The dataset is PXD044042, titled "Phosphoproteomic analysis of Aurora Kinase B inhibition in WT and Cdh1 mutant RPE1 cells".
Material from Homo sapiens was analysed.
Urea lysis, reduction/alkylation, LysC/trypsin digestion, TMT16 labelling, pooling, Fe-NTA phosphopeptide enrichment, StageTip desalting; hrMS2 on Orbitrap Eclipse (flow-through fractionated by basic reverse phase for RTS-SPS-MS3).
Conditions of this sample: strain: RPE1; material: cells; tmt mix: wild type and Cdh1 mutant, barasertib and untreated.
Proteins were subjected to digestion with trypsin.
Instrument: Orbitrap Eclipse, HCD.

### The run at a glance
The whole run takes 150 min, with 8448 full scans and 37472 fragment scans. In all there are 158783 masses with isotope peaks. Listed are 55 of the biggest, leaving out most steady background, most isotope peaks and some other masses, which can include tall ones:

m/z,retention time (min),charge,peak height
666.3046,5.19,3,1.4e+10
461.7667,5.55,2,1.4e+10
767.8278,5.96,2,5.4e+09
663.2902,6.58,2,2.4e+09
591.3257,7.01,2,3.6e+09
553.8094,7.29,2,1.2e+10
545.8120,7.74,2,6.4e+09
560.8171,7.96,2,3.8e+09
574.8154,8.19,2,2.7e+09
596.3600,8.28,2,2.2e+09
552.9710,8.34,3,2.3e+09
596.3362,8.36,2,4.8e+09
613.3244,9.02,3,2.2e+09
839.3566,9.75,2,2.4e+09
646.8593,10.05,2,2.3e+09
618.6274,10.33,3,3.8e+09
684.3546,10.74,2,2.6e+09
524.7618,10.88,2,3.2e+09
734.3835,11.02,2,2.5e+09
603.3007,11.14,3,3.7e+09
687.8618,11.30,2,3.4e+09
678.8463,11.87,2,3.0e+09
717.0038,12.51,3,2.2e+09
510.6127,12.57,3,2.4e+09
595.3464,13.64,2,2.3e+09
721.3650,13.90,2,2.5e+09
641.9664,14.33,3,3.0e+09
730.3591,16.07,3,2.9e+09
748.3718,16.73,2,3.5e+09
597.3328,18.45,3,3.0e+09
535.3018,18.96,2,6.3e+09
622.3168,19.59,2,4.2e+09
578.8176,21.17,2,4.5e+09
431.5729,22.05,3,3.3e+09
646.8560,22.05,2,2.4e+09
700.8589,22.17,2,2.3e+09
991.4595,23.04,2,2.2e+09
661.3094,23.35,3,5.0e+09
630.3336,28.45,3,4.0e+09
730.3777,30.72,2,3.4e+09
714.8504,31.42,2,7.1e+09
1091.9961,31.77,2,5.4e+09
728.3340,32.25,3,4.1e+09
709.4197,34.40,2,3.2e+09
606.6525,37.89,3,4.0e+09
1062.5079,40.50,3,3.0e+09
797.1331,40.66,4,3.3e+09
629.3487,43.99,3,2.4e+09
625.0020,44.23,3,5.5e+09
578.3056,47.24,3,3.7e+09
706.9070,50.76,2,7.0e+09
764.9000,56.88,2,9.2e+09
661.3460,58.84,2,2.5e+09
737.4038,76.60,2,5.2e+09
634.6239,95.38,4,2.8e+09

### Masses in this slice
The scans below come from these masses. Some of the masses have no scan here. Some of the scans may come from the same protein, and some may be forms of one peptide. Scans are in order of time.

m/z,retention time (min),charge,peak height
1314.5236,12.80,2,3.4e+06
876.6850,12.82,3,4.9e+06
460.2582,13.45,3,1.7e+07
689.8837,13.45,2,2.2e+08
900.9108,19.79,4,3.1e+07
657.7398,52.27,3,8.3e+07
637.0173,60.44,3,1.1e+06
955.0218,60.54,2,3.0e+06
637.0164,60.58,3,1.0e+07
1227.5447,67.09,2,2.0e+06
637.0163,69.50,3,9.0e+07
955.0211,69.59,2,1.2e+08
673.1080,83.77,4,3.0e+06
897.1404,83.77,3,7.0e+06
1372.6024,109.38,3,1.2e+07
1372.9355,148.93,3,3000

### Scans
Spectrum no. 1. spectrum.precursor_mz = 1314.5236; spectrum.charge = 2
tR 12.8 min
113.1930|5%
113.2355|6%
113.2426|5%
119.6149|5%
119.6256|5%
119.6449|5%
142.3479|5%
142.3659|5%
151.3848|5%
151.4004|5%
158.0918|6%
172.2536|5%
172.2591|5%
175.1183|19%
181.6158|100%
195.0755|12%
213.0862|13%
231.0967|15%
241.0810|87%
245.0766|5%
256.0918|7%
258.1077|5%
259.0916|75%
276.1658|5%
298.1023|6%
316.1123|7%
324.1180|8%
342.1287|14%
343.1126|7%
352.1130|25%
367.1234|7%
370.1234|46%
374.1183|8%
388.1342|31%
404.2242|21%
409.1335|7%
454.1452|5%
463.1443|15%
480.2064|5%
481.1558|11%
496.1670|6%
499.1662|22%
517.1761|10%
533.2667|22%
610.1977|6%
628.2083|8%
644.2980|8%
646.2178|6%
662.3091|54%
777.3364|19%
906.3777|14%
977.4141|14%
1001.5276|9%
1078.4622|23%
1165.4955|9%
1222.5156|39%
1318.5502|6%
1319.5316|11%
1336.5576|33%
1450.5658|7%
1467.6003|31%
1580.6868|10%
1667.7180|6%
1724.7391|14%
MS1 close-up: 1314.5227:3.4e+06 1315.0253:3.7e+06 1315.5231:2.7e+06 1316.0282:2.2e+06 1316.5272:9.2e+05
Ranked matches:
  EEEEEEEGSIMNGSTAEDEEQTR - 99%
Source protein: Nexilin (NEXN, Q0ZGT2)
Peak identities:
y1-NH3: 158.0918
y1: 175.1183
a2: 231.0967
b2-H2O: 241.0810
int ED: 245.0766
int EQ: 258.1077
b2: 259.0916
y2: 276.1658
int EEG-H2O: 298.1023
int EEG: 316.1123
b3-H2O: 370.1234
int EDE: 374.1183
b3: 388.1342
y3: 404.2242
b4-H2O: 499.1662
b4: 517.1761
y4: 533.2667
b5-H2O: 628.2083
y5-H2O: 644.2980
b5: 646.2178
y5: 662.3091
y6: 777.3364
y7: 906.3777
y8: 977.4141
y9: 1078.4622
y10: 1165.4955
y11: 1222.5156
y12-H2O: 1318.5502
y12-NH3: 1319.5316
y12: 1336.5576
y13-NH3: 1450.5658
y13: 1467.6003
y14: 1580.6868
y15: 1667.7180
y16: 1724.7391

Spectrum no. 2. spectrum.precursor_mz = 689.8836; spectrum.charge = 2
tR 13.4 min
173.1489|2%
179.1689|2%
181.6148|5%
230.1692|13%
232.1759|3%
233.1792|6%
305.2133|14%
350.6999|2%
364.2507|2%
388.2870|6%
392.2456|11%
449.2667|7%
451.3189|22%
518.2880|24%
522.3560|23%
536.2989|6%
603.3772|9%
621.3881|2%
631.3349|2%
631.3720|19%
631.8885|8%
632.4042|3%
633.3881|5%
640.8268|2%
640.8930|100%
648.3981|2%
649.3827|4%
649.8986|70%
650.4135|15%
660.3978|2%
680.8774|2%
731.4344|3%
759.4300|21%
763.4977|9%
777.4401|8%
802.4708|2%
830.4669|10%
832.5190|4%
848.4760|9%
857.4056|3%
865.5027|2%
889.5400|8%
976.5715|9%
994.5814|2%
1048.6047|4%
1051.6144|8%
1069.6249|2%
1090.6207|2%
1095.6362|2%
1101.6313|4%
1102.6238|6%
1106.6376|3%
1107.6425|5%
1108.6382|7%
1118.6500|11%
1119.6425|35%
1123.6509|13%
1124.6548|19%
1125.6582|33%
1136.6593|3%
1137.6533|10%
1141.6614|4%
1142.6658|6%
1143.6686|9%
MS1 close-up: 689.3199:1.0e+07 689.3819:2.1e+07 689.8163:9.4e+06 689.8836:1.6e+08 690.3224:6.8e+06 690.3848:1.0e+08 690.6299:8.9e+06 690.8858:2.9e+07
Ranked matches:
  (tmtpro)-SGS(ph)IQAK(tmtpro) - 99%
Source protein: Nexilin (NEXN, Q0ZGT2)
Peak identities:
cleaved tag: 305.2133
a1: 364.2507
b1: 392.2456
b2: 449.2667
y1: 451.3189
b3-H3PO4: 518.2880
y2: 522.3560
b4-H3PO4: 631.3720
y3-H2O: 632.4042
y3-NH3: 633.3881
prec-H3PO4^2: 640.8930
y3: 650.4135
prec-H2O^2: 680.8774
b5-H3PO4: 759.4300
y4: 763.4977
b6-H3PO4: 830.4669
y5-H3PO4: 832.5190
b5: 857.4056
y6-H3PO4: 889.5400

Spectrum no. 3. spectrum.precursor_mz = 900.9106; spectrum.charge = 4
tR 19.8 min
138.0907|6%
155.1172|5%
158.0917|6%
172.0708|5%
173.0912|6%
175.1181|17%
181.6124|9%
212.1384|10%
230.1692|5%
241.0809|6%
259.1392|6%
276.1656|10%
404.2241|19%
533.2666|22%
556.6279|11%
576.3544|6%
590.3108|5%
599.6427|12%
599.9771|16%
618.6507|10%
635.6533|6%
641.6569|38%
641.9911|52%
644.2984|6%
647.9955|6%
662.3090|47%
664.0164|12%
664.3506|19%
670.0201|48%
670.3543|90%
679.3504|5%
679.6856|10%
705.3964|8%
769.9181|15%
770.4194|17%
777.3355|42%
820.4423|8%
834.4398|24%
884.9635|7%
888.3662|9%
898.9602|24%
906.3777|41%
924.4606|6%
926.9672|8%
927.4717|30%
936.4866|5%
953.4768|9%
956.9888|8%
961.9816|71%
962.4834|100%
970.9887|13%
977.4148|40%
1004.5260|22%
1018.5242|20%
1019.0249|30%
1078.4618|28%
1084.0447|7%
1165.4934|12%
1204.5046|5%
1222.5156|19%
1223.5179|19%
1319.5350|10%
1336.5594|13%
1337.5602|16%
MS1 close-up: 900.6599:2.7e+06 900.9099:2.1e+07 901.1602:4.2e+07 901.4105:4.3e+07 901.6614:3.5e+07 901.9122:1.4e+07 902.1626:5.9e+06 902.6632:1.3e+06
Compared with scan 1, the neutral mass is about 972.58 Da heavier. The peaks in common include that scan's y5, y6, y7, y8, y9, y10, y11 and y12.
Ranked matches:
  (tmtpro)-K(tmtpro)REEEEEEEGS(ph)IMNGSTAEDEEQTR - 99%
Source protein: Nexilin (NEXN, Q0ZGT2)
Peak identities:
y1-NH3: 158.0917
int NG: 172.0708
int TA: 173.0912
y1: 175.1181
y2-NH3: 259.1392
y2: 276.1656
y3: 404.2241
y4: 533.2666
b8^3: 556.6279
b4^2: 576.3544
b9^3: 599.6427
b9^3+i: 599.9771
b10^3: 618.6507
y5-H2O: 644.2984
y5: 662.3090
b6^2: 705.3964
b7^2: 769.9181
b7^2+i: 770.4194
y6: 777.3355
b8^2: 834.4398
y7-H2O: 888.3662
b9^2: 898.9602
y7: 906.3777
b10^2: 927.4717
b11-H3PO4^2: 961.9816
b11-H3PO4^2+i: 962.4834
y8: 977.4148
b12-H3PO4^2: 1018.5242
b12-H3PO4^2+i: 1019.0249
y9: 1078.4618
b13-H3PO4^2: 1084.0447
y10: 1165.4934
y11-H2O: 1204.5046
y11: 1222.5156
y11+i: 1223.5179
y12-NH3: 1319.5350
y12: 1336.5594
y12+i: 1337.5602

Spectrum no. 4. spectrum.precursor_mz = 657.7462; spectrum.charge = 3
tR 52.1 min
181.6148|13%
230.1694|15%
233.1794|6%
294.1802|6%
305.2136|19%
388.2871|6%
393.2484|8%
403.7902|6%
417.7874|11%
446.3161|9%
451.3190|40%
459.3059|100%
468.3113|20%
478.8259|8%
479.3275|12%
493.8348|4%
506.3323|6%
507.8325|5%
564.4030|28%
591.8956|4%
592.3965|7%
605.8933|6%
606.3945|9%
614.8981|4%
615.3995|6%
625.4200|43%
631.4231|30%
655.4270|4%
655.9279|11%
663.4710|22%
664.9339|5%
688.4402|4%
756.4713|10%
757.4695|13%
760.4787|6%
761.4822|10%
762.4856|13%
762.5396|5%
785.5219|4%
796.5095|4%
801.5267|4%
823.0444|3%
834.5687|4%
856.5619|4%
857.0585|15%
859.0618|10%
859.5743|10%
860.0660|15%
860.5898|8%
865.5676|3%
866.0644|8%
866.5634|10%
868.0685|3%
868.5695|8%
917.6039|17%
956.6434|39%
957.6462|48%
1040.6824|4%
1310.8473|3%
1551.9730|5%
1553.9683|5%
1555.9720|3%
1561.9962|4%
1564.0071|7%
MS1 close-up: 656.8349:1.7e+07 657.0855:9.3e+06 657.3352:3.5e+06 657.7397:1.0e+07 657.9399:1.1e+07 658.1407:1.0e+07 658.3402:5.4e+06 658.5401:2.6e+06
Ranked matches:
  (tmtpro)-PK(tmtpro)T(ph)PPVVIK(tmtpro) - 99%
Source protein: Synapse-associated protein 1 (SYAP1, Q96A49)
Peak identities:
int PPV: 294.1802
cleaved tag: 305.2136
int PPVV: 393.2484
b2^2: 417.7874
y1: 451.3190
b3-H3PO4^2: 459.3059
y6^2: 478.8259
int PPVVI: 506.3323
b4-H3PO4^2: 507.8325
y2: 564.4030
b6-H3PO4^2: 605.8933
b6-H3PO4^2+i: 606.3945
b7-H3PO4^2: 655.4270
y3: 663.4710
y4: 762.5396
b2: 834.5687
b3-H3PO4: 917.6039
y6: 956.6434

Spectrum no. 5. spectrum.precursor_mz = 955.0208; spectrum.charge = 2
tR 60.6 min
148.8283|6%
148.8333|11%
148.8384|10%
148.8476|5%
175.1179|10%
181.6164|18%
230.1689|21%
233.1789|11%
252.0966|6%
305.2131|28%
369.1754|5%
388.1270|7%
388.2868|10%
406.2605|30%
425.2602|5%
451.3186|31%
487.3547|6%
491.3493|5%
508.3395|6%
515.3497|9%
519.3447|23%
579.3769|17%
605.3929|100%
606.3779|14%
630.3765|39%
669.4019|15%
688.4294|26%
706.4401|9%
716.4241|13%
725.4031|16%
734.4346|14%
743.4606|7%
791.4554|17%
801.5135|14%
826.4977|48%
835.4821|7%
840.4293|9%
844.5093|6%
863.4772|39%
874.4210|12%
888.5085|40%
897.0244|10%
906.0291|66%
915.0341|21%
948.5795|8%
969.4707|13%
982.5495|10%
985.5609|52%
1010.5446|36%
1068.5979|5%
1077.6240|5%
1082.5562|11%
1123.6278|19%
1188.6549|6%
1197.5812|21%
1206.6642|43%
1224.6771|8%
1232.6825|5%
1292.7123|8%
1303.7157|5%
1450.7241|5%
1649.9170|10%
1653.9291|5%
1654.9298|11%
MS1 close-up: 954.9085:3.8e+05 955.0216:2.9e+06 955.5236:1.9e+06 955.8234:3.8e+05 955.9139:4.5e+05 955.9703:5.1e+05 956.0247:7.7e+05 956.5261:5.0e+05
Ranked matches:
  (tmtpro)-TISQEFLT(ph)PGK(tmtpro) - 99%
Source protein: Nexilin (NEXN, Q0ZGT2)
Peak identities:
cleaved tag: 305.2131
b1: 406.2605
y1: 451.3186
a2: 491.3493
y2: 508.3395
b2: 519.3447
y3: 605.3929
b3: 606.3779
y4-H3PO4: 688.4294
a4: 706.4401
b4-H2O: 716.4241
b4: 734.4346
y5-H3PO4: 801.5135
a5: 835.4821
b5: 863.4772
prec-H3PO4^2: 906.0291
y6-H3PO4: 948.5795
a6: 982.5495
b6: 1010.5446
y7-H3PO4: 1077.6240
b7: 1123.6278
b8-H3PO4: 1206.6642
y9-H3PO4: 1292.7123
b9-H3PO4: 1303.7157

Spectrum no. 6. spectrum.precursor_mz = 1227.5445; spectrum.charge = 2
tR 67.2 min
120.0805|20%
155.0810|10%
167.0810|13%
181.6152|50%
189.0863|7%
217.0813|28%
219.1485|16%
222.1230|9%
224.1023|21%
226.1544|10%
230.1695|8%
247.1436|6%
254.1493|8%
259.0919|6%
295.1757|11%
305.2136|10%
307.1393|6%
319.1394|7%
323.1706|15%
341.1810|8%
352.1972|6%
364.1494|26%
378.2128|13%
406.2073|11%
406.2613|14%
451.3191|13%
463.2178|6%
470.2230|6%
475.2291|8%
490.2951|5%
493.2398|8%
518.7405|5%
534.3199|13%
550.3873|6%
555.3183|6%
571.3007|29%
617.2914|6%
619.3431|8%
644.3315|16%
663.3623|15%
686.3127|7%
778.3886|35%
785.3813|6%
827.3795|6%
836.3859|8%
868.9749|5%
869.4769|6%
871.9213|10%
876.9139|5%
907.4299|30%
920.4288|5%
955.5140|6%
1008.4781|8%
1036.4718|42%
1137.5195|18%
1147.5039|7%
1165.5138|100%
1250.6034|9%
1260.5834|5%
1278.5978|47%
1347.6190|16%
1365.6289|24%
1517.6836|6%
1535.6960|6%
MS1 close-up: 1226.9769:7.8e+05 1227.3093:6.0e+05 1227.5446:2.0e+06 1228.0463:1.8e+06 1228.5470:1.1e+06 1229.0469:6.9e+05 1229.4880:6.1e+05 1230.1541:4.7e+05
Ranked matches:
  (tmtpro)-TQEDEEEISTS(ph)PGVSEFVS - 90%
Source protein: Synapse-associated protein 1 (SYAP1, Q96A49)
Peak identities:
imm(F): 120.0805
int PG: 155.0810
int ST: 189.0863
int SE: 217.0813
int FV-CO: 219.1485
int FV: 247.1436
int PGV: 254.1493
int EE: 259.0919
cleaved tag: 305.2136
int PGVS: 341.1810
int SEF: 364.1494
b1: 406.2613
y4-H2O: 463.2178
int PGVSE: 470.2230
b2: 534.3199
int PGVSEF: 617.2914
b3: 663.3623
b4: 778.3886
b5: 907.4299
a6: 1008.4781
b6: 1036.4718
a7: 1137.5195
b7-H2O: 1147.5039
b7: 1165.5138
a8: 1250.6034
b8-H2O: 1260.5834
b8: 1278.5978
b9-H2O: 1347.6190
b9: 1365.6289
b11-H3PO4: 1535.6960

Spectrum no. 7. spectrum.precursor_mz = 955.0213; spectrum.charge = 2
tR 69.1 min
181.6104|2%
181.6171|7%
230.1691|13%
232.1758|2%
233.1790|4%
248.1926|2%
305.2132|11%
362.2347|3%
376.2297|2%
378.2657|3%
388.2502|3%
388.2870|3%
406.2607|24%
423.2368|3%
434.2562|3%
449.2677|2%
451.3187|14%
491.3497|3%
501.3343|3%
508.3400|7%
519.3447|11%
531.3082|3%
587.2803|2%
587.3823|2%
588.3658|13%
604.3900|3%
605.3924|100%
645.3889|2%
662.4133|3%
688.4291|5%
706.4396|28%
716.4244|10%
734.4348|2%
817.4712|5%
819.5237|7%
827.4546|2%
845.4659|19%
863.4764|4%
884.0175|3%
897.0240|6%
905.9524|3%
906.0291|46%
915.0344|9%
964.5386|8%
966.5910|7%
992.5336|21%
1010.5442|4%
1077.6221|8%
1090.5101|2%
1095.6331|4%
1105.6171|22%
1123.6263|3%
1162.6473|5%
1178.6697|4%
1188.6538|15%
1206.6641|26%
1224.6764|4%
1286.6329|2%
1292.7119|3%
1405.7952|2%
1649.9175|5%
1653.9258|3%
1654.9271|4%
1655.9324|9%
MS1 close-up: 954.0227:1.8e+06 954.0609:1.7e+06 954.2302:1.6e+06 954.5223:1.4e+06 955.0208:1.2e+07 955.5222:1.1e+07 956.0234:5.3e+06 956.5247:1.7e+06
Same precursor as scan 5, but 8 min later. A modification may sit on another residue here, which would move the fragments between the two sites. Recurring here: that scan's b1, b2, y1, y2 and y3.
Ranked matches:
  (tmtpro)-TIS(ph)QEFLTPGK(tmtpro) - 99%
Source protein: Nexilin (NEXN, Q0ZGT2)
Peak identities:
cleaved tag: 305.2132
a1: 378.2657
b1: 406.2607
y1: 451.3187
a2: 491.3497
b2-H2O: 501.3343
y2: 508.3400
b2: 519.3447
y3-H2O: 587.3823
b3-H3PO4: 588.3658
y3: 605.3924
y4-H2O: 688.4291
y4: 706.4396
b4-H3PO4: 716.4244
y5: 819.5237
b5-H3PO4: 845.4659
prec-H3PO4^2: 906.0291
y6: 966.5910
b6-H3PO4: 992.5336
y7-H2O: 1077.6221
b6: 1090.5101
y7: 1095.6331
b7-H3PO4: 1105.6171
b8-H3PO4: 1206.6641
b8-H2O: 1286.6329
y9-H3PO4: 1292.7119
y10-H3PO4: 1405.7952

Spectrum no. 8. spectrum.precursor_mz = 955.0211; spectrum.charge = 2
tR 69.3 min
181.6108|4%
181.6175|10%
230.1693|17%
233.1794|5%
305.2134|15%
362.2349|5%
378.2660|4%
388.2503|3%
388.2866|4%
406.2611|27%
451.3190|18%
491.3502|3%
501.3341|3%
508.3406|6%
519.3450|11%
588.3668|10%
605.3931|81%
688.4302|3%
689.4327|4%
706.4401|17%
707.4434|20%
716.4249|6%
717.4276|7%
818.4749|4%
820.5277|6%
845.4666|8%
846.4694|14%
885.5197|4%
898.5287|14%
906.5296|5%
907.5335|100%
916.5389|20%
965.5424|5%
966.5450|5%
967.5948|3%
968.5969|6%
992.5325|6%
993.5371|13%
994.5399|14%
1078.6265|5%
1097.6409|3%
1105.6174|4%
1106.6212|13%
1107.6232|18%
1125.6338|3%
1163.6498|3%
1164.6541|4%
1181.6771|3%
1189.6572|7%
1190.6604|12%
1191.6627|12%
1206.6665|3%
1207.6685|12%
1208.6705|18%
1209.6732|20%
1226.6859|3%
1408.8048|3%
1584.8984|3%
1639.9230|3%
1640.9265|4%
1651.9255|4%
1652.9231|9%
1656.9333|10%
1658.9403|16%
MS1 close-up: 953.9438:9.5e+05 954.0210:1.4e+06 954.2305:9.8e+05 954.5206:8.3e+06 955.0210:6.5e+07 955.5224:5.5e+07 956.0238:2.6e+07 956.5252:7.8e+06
Same precursor as scan 7 and at about the same time. Shared peaks include that scan's b1, b2, y1, y2, y3 and y4.
Ranked matches:
  (tmtpro)-TIS(ph)QEFLTPGK(tmtpro) - 99%
Source protein: Nexilin (NEXN, Q0ZGT2)
Peak identities:
cleaved tag: 305.2134
a1: 378.2660
b1: 406.2611
y1: 451.3190
a2: 491.3502
b2-H2O: 501.3341
y2: 508.3406
b2: 519.3450
b3-H3PO4: 588.3668
y3: 605.3931
y4-H2O: 688.4302
y4: 706.4401
b4-H3PO4: 716.4249
b5-H3PO4: 845.4666
b6-H3PO4: 992.5325
b7-H3PO4: 1105.6174
b8-H3PO4: 1206.6665

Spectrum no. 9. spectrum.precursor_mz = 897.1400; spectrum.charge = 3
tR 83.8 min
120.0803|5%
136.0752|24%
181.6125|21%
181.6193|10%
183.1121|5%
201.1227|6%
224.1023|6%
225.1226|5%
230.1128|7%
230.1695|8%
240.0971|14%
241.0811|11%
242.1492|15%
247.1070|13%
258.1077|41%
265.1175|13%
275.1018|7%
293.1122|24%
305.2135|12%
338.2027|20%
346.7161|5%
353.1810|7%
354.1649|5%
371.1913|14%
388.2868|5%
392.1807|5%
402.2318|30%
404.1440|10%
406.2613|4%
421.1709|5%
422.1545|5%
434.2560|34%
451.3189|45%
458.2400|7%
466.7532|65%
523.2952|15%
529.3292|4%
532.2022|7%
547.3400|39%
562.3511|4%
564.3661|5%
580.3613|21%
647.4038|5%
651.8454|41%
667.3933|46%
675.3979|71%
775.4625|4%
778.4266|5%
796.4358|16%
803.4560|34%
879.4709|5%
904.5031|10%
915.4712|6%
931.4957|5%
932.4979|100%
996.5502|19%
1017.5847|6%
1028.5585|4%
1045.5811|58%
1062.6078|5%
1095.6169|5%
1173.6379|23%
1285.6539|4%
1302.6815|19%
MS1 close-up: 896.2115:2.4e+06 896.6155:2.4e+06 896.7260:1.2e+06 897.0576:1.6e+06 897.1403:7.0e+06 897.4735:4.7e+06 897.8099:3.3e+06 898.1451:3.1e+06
Ranked matches:
  (tmtpro)-ELQQELQEYEVVTESEK(tmtpro) - 99%
Source protein: Synapse-associated protein 1 (SYAP1, Q96A49)
Peak identities:
imm(Y): 136.0752
int VT-H2O: 183.1121
int VT: 201.1227
int QE-CO: 230.1128
int QE-H2O: 240.0971
int LQ: 242.1492
int QE: 258.1077
int EY-CO: 265.1175
int EY-H2O: 275.1018
int EY: 293.1122
cleaved tag: 305.2135
int QEL-H2O: 353.1810
int QEL: 371.1913
int YEV: 392.1807
int EYE-H2O: 404.1440
a1: 406.2613
int QEY: 421.1709
int EYE: 422.1545
b1: 434.2560
y1: 451.3189
b2-H2O: 529.3292
b2: 547.3400
y2-H2O: 562.3511
y2: 580.3613
a3: 647.4038
y3: 667.3933
b3: 675.3979
a4: 775.4625
y4-H2O: 778.4266
y4: 796.4358
b4: 803.4560
a5: 904.5031
b5-NH3: 915.4712
b5: 932.4979
y6: 996.5502
a6: 1017.5847
b6-NH3: 1028.5585
b6: 1045.5811
y7: 1095.6169
b7: 1173.6379
b8-NH3: 1285.6539
b8: 1302.6815

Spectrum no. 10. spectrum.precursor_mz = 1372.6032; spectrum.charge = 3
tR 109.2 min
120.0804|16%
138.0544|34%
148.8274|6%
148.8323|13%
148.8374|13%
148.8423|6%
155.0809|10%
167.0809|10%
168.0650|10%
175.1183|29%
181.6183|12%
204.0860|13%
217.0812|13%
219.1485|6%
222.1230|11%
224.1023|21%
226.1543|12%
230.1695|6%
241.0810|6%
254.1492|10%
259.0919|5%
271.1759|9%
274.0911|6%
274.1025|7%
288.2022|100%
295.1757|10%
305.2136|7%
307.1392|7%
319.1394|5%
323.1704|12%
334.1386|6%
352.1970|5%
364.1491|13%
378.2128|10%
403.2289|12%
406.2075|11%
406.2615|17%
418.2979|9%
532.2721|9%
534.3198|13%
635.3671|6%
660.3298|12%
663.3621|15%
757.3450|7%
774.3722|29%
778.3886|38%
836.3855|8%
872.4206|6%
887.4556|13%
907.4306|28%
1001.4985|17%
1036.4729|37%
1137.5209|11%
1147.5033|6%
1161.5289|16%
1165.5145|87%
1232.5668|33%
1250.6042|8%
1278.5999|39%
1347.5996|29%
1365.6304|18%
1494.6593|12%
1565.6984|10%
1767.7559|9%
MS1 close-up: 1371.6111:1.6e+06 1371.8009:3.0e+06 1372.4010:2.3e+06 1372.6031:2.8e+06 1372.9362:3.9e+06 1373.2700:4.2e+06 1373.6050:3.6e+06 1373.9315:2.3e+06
Compared with scan 6, the neutral mass is about 1661.71 Da heavier. The peaks in common include that scan's b2, b3, b4, b5, b6, b7, b8 and b9.
Ranked matches:
  (tmtpro)-TQEDEEEISTS(ph)PGVSEFVSDAFDAC(cam)NLNQEDLR - 75%
  (tmtpro)-TQEDEEEISTSPGVS(ph)EFVSDAFDAC(cam)NLNQEDLR - 15%
  (tmtpro)-TQEDEEEIST(ph)SPGVSEFVSDAFDAC(cam)NLNQEDLR - 5%
The site of the modification is ambiguous.
Source protein: Synapse-associated protein 1 (SYAP1, Q96A49)
Peak identities (first sequence):
imm(F): 120.0804
int PG: 155.0809
y1: 175.1183
int SE: 217.0812
int EE-H2O: 241.0810
int PGV: 254.1492
int EE: 259.0919
y2-NH3: 271.1759
int SDA: 274.1025
y2: 288.2022
cleaved tag: 305.2136
int DAF: 334.1386
int SEF: 364.1491
y3: 403.2289
b1: 406.2615
y4: 532.2721
b2: 534.3198
a3: 635.3671
y5: 660.3298
b3: 663.3621
y6-NH3: 757.3450
y6: 774.3722
b4: 778.3886
y7: 887.4556
b5: 907.4306
y8: 1001.4985
b6: 1036.4729
a7: 1137.5209
b7-H2O: 1147.5033
y9: 1161.5289
b7: 1165.5145
y10: 1232.5668
a8: 1250.6042
b8: 1278.5999
y11: 1347.5996
b9: 1365.6304
y12: 1494.6593
y13: 1565.6984
y15: 1767.7559

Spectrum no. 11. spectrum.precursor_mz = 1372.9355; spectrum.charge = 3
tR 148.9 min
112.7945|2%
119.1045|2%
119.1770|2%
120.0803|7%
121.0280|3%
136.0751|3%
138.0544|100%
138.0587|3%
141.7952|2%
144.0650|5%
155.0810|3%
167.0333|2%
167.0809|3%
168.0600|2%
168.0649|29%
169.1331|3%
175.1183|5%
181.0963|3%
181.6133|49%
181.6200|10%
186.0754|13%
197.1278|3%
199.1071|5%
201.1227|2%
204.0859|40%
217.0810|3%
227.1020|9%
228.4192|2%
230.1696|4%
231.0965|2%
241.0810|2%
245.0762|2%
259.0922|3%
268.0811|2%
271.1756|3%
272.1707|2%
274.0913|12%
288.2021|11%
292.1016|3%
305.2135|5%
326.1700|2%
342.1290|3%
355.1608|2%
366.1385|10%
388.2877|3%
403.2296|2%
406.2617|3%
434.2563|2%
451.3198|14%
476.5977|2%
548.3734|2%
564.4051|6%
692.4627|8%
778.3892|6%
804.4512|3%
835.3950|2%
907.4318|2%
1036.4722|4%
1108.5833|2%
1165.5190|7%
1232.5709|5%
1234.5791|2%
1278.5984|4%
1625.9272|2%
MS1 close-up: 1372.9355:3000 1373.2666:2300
Ranked matches:
  (tmtpro)-TQEDEEEISTS(ph)PGVSEFVSDAFDAC(cam)NLNQEDLR at M+1 - 40%
  (tmtpro)-TQEDEEEISTSPGVSEFVS(ph)DAFDAC(cam)NLNQEDLR at M+1 - 15%
  (tmtpro)-TQEDEEEIS(ph)TSPGVSEFVSDAFDAC(cam)NLNQEDLR at M+1 - 15%
  (tmtpro)-TQEDEEEISTSPGVS(ph)EFVSDAFDAC(cam)NLNQEDLR at M+1 - 10%
The site of the modification is ambiguous.
Source protein: Synapse-associated protein 1 (SYAP1, Q96A49), if the peptide is right
Peak identities (first sequence):
imm(F): 120.0803
y1: 175.1183
y2-NH3: 271.1756
y2: 288.2021
cleaved tag: 305.2135
y3: 403.2296
b1: 406.2617
b4: 778.3892
b5: 907.4318
b6: 1036.4722
b7: 1165.5190
y10: 1232.5709
b8: 1278.5984

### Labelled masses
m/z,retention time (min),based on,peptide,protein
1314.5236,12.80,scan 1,EEEEEEEGSIMNGSTAEDEEQTR,NEXN
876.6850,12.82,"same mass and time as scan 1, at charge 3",EEEEEEEGSIMNGSTAEDEEQTR,NEXN
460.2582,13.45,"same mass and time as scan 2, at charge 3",(tmtpro)-SGS(ph)IQAK(tmtpro),NEXN
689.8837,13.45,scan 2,(tmtpro)-SGS(ph)IQAK(tmtpro),NEXN
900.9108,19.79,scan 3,(tmtpro)-K(tmtpro)REEEEEEEGS(ph)IMNGSTAEDEEQTR,NEXN
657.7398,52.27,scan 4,(tmtpro)-PK(tmtpro)T(ph)PPVVIK(tmtpro),SYAP1
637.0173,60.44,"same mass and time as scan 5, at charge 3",(tmtpro)-TISQEFLT(ph)PGK(tmtpro),NEXN
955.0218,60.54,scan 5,(tmtpro)-TISQEFLT(ph)PGK(tmtpro),NEXN
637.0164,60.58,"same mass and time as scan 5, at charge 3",(tmtpro)-TISQEFLT(ph)PGK(tmtpro),NEXN
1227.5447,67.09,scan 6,(tmtpro)-TQEDEEEISTS(ph)PGVSEFVS,SYAP1
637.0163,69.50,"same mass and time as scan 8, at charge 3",(tmtpro)-TIS(ph)QEFLTPGK(tmtpro),NEXN
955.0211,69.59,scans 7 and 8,(tmtpro)-TIS(ph)QEFLTPGK(tmtpro),NEXN
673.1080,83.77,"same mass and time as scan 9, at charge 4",(tmtpro)-ELQQELQEYEVVTESEK(tmtpro),SYAP1
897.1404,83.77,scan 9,(tmtpro)-ELQQELQEYEVVTESEK(tmtpro),SYAP1
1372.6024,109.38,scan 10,(tmtpro)-TQEDEEEISTS(ph)PGVSEFVSDAFDAC(cam)NLNQEDLR (site uncertain),SYAP1
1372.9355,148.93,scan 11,(tmtpro)-TQEDEEEISTS(ph)PGVSEFVSDAFDAC(cam)NLNQEDLR at M+1 (only a guess),"SYAP1, if the peptide is right"

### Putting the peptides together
- Scans 1, 2, 3, 5, 7 and 8: 4 peptides of Nexilin (NEXN, Q0ZGT2). These scans cover residues 363-373, 440-446 and 554-578 of its 675 residues.
- Scans 4, 6, 9 and 10: 4 peptides of Synapse-associated protein 1 (SYAP1, Q96A49). These scans cover residues 246-254, 259-291 and 319-335 of its 352 residues. Scan 11 may belong here too.